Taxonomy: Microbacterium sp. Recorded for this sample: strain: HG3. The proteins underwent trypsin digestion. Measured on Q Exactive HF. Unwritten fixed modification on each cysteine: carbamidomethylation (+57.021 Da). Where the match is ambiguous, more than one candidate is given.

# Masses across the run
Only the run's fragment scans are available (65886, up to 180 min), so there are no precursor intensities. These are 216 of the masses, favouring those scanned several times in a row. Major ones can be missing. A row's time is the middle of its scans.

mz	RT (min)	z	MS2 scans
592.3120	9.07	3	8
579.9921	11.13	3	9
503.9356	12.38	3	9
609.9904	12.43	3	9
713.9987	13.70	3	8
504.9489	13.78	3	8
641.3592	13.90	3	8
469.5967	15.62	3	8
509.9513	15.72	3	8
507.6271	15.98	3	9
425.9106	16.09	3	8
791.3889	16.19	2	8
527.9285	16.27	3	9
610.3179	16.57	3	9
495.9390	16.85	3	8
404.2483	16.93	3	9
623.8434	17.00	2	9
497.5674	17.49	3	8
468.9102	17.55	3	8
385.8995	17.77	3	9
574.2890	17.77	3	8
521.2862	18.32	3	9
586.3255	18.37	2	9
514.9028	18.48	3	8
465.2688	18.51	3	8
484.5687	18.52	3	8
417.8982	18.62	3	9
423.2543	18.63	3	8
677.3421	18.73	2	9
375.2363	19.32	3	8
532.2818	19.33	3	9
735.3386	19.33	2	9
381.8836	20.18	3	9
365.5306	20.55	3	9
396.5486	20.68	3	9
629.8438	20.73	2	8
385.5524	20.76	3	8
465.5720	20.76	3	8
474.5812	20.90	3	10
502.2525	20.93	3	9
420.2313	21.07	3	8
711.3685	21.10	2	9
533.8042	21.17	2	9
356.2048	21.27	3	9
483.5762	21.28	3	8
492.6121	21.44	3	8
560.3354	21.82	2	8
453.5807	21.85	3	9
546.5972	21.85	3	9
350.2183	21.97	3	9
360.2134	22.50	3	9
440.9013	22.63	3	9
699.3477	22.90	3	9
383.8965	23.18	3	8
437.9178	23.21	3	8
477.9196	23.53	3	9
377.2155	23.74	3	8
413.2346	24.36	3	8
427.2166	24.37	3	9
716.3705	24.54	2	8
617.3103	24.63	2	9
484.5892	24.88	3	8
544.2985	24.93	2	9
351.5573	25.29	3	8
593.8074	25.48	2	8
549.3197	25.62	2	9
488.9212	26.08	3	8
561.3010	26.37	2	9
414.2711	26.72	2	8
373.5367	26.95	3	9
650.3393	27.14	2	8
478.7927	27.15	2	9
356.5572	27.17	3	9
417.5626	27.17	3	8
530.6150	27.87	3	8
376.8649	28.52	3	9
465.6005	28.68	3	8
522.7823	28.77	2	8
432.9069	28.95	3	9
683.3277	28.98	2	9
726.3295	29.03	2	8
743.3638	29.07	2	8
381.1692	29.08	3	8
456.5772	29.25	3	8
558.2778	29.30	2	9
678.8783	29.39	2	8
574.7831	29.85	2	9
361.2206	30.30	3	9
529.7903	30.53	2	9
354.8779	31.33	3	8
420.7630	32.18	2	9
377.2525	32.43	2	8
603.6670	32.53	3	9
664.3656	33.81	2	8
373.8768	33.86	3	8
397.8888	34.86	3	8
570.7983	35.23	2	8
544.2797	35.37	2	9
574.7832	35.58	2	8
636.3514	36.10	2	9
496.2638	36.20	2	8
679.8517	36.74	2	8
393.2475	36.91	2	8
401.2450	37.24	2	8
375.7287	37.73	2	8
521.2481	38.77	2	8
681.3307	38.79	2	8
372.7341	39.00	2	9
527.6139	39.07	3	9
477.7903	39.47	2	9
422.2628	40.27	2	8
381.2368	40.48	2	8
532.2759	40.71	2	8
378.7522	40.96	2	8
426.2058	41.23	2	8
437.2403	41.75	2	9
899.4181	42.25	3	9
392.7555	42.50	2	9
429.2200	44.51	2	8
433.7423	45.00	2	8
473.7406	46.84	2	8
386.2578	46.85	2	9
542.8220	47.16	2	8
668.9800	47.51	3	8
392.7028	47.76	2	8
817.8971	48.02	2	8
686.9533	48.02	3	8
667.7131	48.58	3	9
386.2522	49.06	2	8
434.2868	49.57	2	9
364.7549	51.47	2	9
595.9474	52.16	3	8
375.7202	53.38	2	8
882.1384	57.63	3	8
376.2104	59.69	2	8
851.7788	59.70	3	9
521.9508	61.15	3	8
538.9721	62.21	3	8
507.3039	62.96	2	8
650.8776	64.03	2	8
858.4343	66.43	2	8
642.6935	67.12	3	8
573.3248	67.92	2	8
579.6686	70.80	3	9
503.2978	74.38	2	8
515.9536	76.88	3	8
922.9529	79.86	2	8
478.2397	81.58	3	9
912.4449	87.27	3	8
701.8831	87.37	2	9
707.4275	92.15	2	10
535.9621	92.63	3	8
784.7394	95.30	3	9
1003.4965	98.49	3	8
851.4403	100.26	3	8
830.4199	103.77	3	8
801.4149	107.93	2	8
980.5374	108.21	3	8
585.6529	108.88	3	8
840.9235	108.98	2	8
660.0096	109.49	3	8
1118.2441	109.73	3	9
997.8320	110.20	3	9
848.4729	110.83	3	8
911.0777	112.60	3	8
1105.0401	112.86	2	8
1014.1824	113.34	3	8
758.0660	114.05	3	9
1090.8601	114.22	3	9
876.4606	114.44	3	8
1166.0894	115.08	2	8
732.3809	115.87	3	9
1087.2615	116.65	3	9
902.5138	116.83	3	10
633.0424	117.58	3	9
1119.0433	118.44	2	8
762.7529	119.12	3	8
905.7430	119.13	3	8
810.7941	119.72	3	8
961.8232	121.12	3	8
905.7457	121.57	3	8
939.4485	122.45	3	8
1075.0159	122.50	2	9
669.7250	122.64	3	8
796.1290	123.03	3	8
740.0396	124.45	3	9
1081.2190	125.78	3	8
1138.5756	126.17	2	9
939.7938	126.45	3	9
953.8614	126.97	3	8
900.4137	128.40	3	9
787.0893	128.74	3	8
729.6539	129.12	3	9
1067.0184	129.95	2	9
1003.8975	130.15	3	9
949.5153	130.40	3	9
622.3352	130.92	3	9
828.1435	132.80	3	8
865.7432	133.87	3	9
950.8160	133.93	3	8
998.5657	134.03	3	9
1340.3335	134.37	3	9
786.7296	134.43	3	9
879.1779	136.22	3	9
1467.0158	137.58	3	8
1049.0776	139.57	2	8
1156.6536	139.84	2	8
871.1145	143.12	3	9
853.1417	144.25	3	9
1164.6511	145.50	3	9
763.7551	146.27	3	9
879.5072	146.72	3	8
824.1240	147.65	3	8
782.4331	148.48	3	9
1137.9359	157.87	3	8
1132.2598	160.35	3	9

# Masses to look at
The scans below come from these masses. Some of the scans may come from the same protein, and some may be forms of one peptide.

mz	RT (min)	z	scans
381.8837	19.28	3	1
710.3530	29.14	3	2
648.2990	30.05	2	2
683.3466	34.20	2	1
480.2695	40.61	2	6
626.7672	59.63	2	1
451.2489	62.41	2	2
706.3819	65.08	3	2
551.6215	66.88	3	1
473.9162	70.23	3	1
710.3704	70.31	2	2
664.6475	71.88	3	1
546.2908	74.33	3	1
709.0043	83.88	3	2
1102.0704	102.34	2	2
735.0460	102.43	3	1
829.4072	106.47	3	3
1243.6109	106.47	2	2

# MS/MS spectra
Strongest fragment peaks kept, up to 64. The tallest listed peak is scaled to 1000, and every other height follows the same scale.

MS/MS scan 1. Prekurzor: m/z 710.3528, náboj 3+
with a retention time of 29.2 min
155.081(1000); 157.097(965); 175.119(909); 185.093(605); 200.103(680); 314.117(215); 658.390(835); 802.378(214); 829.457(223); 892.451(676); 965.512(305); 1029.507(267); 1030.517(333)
Proposed peptides:
1. GAAPSM(+15.99)GSAIAAVHSM(+15.99)PTSVVR	60%
Fragment annotation:
157.097: PS-CO internal
175.119: y1
185.093: PS internal
200.103: b3
658.390: y6
892.451: y8
965.512: y9-CH4SO
1029.507: y9
1030.517: y9 isotope

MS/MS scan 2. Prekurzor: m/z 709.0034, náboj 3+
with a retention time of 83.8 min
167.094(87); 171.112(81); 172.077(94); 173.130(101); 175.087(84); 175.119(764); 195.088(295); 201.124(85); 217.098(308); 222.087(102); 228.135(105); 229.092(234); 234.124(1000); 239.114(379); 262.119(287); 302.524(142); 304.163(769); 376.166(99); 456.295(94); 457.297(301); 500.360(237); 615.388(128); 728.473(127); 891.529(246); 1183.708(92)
Proposed peptides:
1. NFNNAYDEEHYLDLLVR	90%
Fragment annotation:
175.119: y1
234.124: a2
262.119: b2
376.166: b3
500.360: y4
615.388: y5
728.473: y6
891.529: y7

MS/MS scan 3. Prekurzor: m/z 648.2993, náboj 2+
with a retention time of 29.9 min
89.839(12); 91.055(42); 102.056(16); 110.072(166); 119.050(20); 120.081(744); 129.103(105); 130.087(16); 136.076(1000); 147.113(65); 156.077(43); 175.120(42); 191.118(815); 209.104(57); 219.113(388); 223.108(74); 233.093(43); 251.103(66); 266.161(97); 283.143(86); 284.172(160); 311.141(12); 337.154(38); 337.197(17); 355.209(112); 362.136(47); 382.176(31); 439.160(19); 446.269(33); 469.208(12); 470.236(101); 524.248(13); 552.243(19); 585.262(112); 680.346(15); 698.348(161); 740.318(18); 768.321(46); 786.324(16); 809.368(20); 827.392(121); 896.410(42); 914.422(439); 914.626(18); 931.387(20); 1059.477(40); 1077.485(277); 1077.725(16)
Proposed peptides:
1. AFYSELDDAHK	99%
Protein: DUF349 domain-containing protein (PWF71_08000, A0AAJ6ARF9, Microbacterium maritypicum)
Fragment annotation:
102.056: imm(E)
110.072: imm(H)
120.081: imm(F)
129.103: y1-H2O
130.087: y1-NH3
136.076: imm(Y)
147.113: y1
191.118: a2
209.104: AH internal
219.113: b2
223.108: YS-CO internal
233.093: YS-H2O internal
251.103: YS internal
266.161: y2-H2O
283.143: FY-CO internal
284.172: y2
311.141: FY internal
337.197: y3-H2O
355.209: y3
382.176: b3
439.160: DDAH internal
469.208: b4
470.236: y4
585.262: y5
698.348: y6
827.392: y7
896.410: y8-H2O
914.422: y8
1059.477: y9-H2O
1077.485: y9

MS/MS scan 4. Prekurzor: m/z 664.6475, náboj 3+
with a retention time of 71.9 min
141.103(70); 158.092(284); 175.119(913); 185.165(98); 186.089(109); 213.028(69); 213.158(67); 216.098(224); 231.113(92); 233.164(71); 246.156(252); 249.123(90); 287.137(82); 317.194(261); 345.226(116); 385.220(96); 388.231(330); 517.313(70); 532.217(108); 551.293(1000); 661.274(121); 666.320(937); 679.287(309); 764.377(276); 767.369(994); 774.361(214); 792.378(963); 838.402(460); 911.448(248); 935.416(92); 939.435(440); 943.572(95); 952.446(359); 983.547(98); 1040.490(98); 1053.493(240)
Proposed peptides:
1. EMRDFLFTNATDYAAAR	99%
Fragment annotation:
158.092: y1-NH3
175.119: y1
186.089: NA internal
216.098: TN internal
231.113: FT-H2O internal
246.156: y2
249.123: FT internal
287.137: TNA internal
317.194: y3
388.231: y4
532.217: b4
551.293: y5
661.274: b5-H2O
666.320: y6
679.287: b5
764.377: a6
767.369: y7
774.361: b6-H2O
792.378: b6
838.402: y8
911.448: a7
935.416: y9-NH3
939.435: b7
952.446: y9
1040.490: b8
1053.493: y10

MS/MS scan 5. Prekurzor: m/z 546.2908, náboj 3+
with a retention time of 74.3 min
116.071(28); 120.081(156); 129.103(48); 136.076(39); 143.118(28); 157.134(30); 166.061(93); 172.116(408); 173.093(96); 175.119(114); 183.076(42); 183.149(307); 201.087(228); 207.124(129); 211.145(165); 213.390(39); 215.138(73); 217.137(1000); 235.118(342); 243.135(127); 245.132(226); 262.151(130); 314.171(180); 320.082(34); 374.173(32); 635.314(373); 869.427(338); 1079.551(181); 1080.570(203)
Proposed peptides:
1. MLEALPLPHPFESR	99%
Fragment annotation:
120.081: imm(F)
173.093: EA-CO internal
175.119: y1
183.076: EA-H2O internal
183.149: LP-CO internal
201.087: EA internal
207.124: PH-CO internal
211.145: LP internal
215.138: LE-CO internal
217.137: a2
235.118: PH internal
243.135: LE internal
245.132: b2
262.151: y2
314.171: LEA internal
374.173: b3
635.314: y5
869.427: y7

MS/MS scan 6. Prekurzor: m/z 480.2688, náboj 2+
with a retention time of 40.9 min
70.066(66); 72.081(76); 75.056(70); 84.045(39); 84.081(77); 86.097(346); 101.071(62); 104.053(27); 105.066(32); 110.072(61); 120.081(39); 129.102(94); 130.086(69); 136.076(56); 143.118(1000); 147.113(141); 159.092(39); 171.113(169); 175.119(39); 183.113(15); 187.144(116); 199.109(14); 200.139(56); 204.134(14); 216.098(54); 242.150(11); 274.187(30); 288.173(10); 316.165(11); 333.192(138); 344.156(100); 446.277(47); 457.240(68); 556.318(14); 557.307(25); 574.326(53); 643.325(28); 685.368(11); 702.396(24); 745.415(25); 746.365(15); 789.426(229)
Proposed peptides:
1. GISQQLWK	99%
Protein: DUF349 domain-containing protein (PWF71_08000, A0AAJ6ARF9, Microbacterium maritypicum)
Fragment annotation:
84.045: imm(Q-NH3)
84.081: imm(K-NH3)
86.097: imm(L/I)
101.071: imm(Q)
129.102: y1-H2O
130.086: y1-NH3
143.118: a2
147.113: y1
159.092: imm(W)
171.113: b2
216.098: SQ internal
242.150: QL internal
316.165: y2-NH3
333.192: y2
344.156: SQQ internal
446.277: y3
457.240: ISQQ internal
557.307: y4-NH3
685.368: y5-NH3
702.396: y5
789.426: y6

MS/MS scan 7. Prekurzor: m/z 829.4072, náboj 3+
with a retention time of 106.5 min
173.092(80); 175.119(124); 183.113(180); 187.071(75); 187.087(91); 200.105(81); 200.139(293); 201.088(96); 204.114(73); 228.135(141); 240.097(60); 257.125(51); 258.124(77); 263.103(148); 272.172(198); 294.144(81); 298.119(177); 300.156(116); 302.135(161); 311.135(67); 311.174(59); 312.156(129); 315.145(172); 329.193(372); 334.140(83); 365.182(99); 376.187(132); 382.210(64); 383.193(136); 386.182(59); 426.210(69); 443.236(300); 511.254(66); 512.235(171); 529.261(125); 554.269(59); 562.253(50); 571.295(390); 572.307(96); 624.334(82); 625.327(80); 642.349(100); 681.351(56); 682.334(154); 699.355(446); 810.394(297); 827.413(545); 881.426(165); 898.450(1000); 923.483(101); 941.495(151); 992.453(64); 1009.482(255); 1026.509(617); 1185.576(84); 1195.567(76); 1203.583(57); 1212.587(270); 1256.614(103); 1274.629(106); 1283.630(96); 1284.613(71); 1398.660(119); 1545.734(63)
Proposed peptides:
1. QVTAELGELFDAWQAQQQNGPR	99%
Protein: DUF349 domain-containing protein (PWF71_08000, A0AAJ6ARF9, Microbacterium maritypicum)
Fragment annotation:
173.092: TA internal
175.119: y1
187.071: GE internal
200.105: QA internal
200.139: a2
201.088: AE internal
228.135: b2
257.125: QQ internal
258.124: AW internal
263.103: FD internal
272.172: y2
300.156: ELG internal
302.135: TAE internal
311.174: b3-H2O
312.156: b3-NH3
315.145: WQ internal
329.193: y3
334.140: FDA internal
376.187: LFD internal
382.210: b4-H2O
383.193: b4-NH3
386.182: AWQ internal
426.210: y4-NH3
443.236: y4
511.254: b5-H2O
512.235: b5-NH3
529.261: b5
554.269: y5-NH3
571.295: y5
624.334: b6-H2O
642.349: b6
681.351: b7-H2O
810.394: b8-H2O
827.413: y7
881.426: y8-NH3
898.450: y8
923.483: b9-H2O
941.495: b9
1009.482: y9-NH3
1026.509: y9
1185.576: b11-H2O
1195.567: y10-NH3
1203.583: b11
1212.587: y10
1256.614: b12-H2O
1274.629: b12
1283.630: y11
1398.660: y12
1545.734: y13

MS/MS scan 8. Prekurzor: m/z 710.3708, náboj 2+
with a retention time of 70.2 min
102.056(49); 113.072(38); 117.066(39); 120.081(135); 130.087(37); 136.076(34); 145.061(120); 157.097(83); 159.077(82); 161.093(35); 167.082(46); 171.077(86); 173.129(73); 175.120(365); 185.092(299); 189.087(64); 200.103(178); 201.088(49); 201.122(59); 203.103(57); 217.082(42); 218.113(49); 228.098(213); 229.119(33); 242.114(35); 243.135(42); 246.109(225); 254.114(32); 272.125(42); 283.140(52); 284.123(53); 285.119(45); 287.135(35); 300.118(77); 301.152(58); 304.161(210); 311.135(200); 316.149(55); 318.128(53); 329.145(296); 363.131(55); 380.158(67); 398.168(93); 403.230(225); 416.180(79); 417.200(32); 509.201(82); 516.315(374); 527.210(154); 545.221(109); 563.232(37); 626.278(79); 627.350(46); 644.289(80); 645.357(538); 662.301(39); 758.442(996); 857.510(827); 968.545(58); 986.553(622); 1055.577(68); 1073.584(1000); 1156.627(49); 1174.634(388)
Proposed peptides:
1. SGTTSEVLELVER	99%
Fragment annotation:
102.056: imm(E)
117.066: a2
145.061: b2
159.077: GT internal
161.093: TS-CO internal
171.077: TS-H2O internal
175.120: y1
185.092: TT-H2O internal
189.087: TS internal
201.122: EV-CO internal
203.103: TT internal
217.082: SE internal
218.113: a3
228.098: b3-H2O
229.119: EV internal
243.135: LE internal
246.109: b3
287.135: y2-NH3
300.118: TSE-H2O internal
304.161: y2
316.149: SEV internal
318.128: TSE internal
329.145: b4-H2O
403.230: y3
416.180: b5-H2O
417.200: TSEV internal
516.315: y4
545.221: b6-H2O
563.232: b6
627.350: y5-H2O
644.289: b7-H2O
645.357: y5
662.301: b7
758.442: y6
857.510: y7
968.545: y8-H2O
986.553: y8
1055.577: y9-H2O
1073.584: y9
1156.627: y10-H2O
1174.634: y10

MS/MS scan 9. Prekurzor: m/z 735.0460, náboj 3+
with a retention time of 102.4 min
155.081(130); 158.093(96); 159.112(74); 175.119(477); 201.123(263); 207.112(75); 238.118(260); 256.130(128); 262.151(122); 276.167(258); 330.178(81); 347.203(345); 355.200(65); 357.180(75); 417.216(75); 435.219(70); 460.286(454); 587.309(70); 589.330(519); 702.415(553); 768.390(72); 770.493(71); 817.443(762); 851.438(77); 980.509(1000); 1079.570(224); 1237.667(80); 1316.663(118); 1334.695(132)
Proposed peptides:
1. LGYTSFVTPGTVYDLELATR	99%
Fragment annotation:
155.081: PG internal
158.093: y1-NH3
175.119: y1
201.123: VT internal
238.118: TPG-H2O internal
256.130: TPG internal
276.167: y2
330.178: y3-NH3
347.203: y3
355.200: VTPG internal
417.216: b4-H2O
435.219: b4
460.286: y4
589.330: y5
702.415: y6
768.390: b7
817.443: y7
851.438: b8-H2O
980.509: y8
1079.570: y9
1316.663: y12-H2O
1334.695: y12

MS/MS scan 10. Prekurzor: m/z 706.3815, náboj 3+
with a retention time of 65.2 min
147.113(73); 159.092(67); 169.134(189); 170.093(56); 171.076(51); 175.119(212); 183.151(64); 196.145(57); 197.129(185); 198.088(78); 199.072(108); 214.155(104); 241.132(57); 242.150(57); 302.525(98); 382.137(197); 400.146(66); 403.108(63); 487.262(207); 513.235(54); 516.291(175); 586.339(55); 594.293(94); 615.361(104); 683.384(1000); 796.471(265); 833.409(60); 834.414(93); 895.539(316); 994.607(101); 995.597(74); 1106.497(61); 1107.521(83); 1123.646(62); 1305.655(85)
Proposed peptides:
1. QSGSGLVLDHEVVLPVGTGPR	90%
Fragment annotation:
169.134: PV-CO internal
175.119: y1
197.129: PV internal
198.088: b2-H2O
199.072: b2-NH3
382.137: DHE internal
400.146: b5-NH3
487.262: y5
513.235: b6-NH3
586.339: y6
683.384: y7
796.471: y8
895.539: y9
994.607: y10
1123.646: y11

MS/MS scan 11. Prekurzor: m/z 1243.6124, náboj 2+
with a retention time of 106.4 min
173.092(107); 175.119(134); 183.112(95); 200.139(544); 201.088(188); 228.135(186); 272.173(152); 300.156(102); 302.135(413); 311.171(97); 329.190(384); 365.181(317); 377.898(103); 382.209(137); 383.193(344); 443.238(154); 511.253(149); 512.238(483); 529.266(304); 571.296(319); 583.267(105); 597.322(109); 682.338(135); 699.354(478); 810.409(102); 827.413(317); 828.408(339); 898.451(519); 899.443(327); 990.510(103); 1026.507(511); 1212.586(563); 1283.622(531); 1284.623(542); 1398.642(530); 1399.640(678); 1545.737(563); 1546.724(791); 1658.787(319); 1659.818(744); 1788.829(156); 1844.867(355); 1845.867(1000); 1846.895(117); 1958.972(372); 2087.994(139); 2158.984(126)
Same neutral mass as scan 7, in a different charge state and at about the same time. Shared peaks include that scan's y5, y7, y8, y9, y10, y11, y12 and y13.
Proposed peptides:
1. QVTAELGELFDAWQAQQQNGPR	99%
Protein: DUF349 domain-containing protein (PWF71_08000, A0AAJ6ARF9, Microbacterium maritypicum)
Fragment annotation:
173.092: TA internal
175.119: y1
200.139: a2
201.088: AE internal
228.135: b2
272.173: y2
300.156: ELG internal
302.135: TAE internal
311.171: b3-H2O
329.190: y3
382.209: b4-H2O
383.193: b4-NH3
443.238: y4
511.253: b5-H2O
512.238: b5-NH3
529.266: b5
571.296: y5
682.338: b7-NH3
699.354: b7
810.409: b8-H2O
827.413: y7
828.408: b8
898.451: y8
1026.507: y9
1212.586: y10
1283.622: y11
1284.623: y11 isotope
1398.642: y12
1399.640: y12 isotope
1545.737: y13
1658.787: y14
1659.818: b15
1844.867: y16

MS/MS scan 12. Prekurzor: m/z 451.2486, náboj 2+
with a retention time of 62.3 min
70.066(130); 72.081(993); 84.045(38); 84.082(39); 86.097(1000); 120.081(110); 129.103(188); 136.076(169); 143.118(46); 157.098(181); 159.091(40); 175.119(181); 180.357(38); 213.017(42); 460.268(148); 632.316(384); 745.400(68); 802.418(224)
Proposed peptides:
1. VGLGDWVR	90%
Fragment annotation:
72.081: imm(V)
86.097: imm(L/I)
129.103: a2
157.098: b2
159.091: imm(W)
175.119: y1
460.268: y3
632.316: y5
745.400: y6
802.418: y7

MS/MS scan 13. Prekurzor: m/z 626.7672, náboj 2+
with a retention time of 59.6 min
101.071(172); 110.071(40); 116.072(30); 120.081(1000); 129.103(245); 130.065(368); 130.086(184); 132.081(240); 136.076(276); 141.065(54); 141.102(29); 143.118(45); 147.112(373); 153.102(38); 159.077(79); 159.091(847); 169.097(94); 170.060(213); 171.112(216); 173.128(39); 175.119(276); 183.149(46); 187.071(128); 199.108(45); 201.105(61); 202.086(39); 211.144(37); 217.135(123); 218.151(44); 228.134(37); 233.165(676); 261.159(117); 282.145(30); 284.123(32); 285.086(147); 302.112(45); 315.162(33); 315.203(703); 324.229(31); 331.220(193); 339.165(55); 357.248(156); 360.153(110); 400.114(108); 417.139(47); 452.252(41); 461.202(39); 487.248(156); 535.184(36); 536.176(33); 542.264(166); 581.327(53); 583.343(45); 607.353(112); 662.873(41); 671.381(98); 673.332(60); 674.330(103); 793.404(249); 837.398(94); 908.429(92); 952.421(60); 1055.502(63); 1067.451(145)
Proposed peptides:
1. WDDYWGDPAK	99%
Fragment annotation:
129.103: y1-H2O
130.086: y1-NH3
136.076: imm(Y)
147.112: y1
159.091: imm(W)
218.151: y2
284.123: DPA internal
302.112: b2
315.203: y3
417.139: b3
487.248: y5
673.332: y6

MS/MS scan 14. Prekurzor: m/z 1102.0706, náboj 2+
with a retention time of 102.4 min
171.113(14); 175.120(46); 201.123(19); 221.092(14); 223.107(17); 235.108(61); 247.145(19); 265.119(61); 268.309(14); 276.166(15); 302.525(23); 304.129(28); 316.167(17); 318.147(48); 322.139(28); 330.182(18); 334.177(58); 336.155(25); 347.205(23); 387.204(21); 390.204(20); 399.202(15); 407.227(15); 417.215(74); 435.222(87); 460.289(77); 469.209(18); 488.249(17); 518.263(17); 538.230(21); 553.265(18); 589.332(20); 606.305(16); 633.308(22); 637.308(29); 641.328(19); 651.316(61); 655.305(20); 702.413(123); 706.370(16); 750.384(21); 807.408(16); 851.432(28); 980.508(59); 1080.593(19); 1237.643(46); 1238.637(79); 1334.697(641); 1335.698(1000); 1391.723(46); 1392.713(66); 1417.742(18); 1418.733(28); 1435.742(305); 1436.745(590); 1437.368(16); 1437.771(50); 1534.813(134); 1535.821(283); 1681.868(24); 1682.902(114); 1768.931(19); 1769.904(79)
Same neutral mass as scan 9, at another charge and at about the same time. The peaks in common include scan 9's y1, y2, y3, y4, y5, y6, y8 and y12.
Proposed peptides:
1. LGYTSFVTPGTVYDLELATR	99%
Fragment annotation:
171.113: b2
175.120: y1
276.166: y2
304.129: GYT-H2O internal
316.167: b3-H2O
318.147: TSF-H2O internal
322.139: GYT internal
330.182: y3-NH3
334.177: b3
336.155: TSF internal
347.205: y3
407.227: a4
417.215: b4-H2O
435.222: b4
460.289: y4
518.263: PGTVY internal
589.332: y5
651.316: b6-H2O
702.413: y6
750.384: b7-H2O
851.432: b8-H2O
980.508: y8
1237.643: y11
1334.697: y12
1335.698: y12 isotope
1417.742: y13-H2O
1418.733: y13-H2O isotope
1435.742: y13
1534.813: y14

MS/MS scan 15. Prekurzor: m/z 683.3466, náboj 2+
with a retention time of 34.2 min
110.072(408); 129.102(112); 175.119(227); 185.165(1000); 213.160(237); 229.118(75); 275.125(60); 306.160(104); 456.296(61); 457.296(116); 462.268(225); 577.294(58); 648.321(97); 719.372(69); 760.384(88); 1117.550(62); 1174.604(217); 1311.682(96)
Proposed peptides: unknown

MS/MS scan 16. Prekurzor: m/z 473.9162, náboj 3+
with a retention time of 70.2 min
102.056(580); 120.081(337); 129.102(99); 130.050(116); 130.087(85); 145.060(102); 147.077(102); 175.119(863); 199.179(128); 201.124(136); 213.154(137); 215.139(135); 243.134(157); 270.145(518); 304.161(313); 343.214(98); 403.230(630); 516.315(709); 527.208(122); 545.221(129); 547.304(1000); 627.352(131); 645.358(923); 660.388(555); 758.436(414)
The same neutral mass as scan 8, at another charge and at about the same time. The peaks in common include that scan's b2, y1, y2, y3, y4, y5 and y6.
Proposed peptides:
1. SGTTSEVLELVER	99%
Fragment annotation:
102.056: imm(E)
145.060: b2
175.119: y1
215.139: LE-CO internal
243.134: LE internal
304.161: y2
403.230: y3
516.315: y4
545.221: b6-H2O
627.352: y5-H2O
645.358: y5
758.436: y6

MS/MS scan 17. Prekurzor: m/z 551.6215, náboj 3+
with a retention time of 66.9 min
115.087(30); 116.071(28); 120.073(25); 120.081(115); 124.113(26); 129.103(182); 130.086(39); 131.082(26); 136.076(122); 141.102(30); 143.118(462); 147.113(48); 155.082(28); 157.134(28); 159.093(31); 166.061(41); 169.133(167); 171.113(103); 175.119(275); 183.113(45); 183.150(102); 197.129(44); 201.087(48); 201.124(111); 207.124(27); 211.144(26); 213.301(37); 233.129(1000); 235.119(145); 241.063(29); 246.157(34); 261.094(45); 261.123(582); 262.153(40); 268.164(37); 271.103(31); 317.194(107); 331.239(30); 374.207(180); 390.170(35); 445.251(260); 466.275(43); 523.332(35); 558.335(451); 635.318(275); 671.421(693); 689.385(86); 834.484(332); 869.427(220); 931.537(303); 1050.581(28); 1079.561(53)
Against scan 5, this peptide measures about 15.99 Da heavier. The peaks in common include scan 5's y1, y2, y5 and y7. Moved by the same mass: that scan's b2 to 261.123, b3 to 390.170.
Proposed peptides:
1. M(+15.99)LEALPLPHPFESR	99%
Fragment annotation:
120.081: imm(F)
175.119: y1
197.129: b2-CH4SO
233.129: a2
261.123: b2
262.153: y2
390.170: b3
635.318: y5
869.427: y7
1079.561: y9
Further peaks fit a co-eluting peptide: GLPYLLQAAR, 2+, precursor 551.33. Ions: b2 171.113, y2 246.157, b3 268.164, y3 317.194, y4 445.251, y5 558.335, y6 671.421, y7 834.484, y8 931.537

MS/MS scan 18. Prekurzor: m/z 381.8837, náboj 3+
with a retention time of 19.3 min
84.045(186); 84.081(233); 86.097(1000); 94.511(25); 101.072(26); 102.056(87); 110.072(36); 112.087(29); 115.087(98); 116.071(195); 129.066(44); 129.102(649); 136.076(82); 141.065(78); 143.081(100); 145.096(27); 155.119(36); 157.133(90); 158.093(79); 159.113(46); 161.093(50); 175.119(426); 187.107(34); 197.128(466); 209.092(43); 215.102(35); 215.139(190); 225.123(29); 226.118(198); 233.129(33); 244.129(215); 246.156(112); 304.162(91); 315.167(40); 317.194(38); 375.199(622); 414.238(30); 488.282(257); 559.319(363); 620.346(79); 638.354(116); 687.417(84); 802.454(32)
Proposed peptides:
1. ELVDKAIAER	99%
Protein: DUF349 domain-containing protein (PWF71_08000, A0AAJ6ARF9, Microbacterium maritypicum)
Fragment annotation:
84.045: imm(E-H2O)
84.081: imm(K-NH3)
86.097: imm(L/I)
102.056: a1
112.087: imm(R-NH3)
158.093: y1-NH3
175.119: y1
187.107: VD-CO internal
215.102: VD internal
215.139: a2
225.123: b2-H2O
244.129: DK internal
304.162: y2
315.167: DKA internal
375.199: y3
414.238: VDKA internal
488.282: y4
559.319: y5
638.354: b6-H2O
687.417: y6

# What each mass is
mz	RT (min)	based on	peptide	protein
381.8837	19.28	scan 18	ELVDKAIAER	DUF349 domain-containing protein (A0AAJ6ARF9)
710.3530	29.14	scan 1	GAAPSM(+15.99)GSAIAAVHSM(+15.99)PTSVVR (uncertain)	-
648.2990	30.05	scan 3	AFYSELDDAHK	DUF349 domain-containing protein (A0AAJ6ARF9)
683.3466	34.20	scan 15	not assigned	-
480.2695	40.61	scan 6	GISQQLWK	DUF349 domain-containing protein (A0AAJ6ARF9)
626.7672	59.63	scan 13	WDDYWGDPAK	-
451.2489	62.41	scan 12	VGLGDWVR	-
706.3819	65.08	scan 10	QSGSGLVLDHEVVLPVGTGPR	-
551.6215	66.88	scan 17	M(+15.99)LEALPLPHPFESR	-
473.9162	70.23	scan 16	SGTTSEVLELVER	-
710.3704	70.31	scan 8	SGTTSEVLELVER	-
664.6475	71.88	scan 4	EMRDFLFTNATDYAAAR	-
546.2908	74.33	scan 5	MLEALPLPHPFESR	-
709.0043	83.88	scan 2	NFNNAYDEEHYLDLLVR	-
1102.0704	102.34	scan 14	LGYTSFVTPGTVYDLELATR	-
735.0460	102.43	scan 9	LGYTSFVTPGTVYDLELATR	-
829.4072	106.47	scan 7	QVTAELGELFDAWQAQQQNGPR	DUF349 domain-containing protein (A0AAJ6ARF9)
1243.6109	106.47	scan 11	QVTAELGELFDAWQAQQQNGPR	DUF349 domain-containing protein (A0AAJ6ARF9)

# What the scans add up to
- Scans 3, 6, 7, 11 and 18: 4 peptides of DUF349 domain-containing protein (PWF71_08000, A0AAJ6ARF9, Microbacterium maritypicum). These scans cover residues 159-168, 190-211, 215-222 and 237-247 of its 452 residues.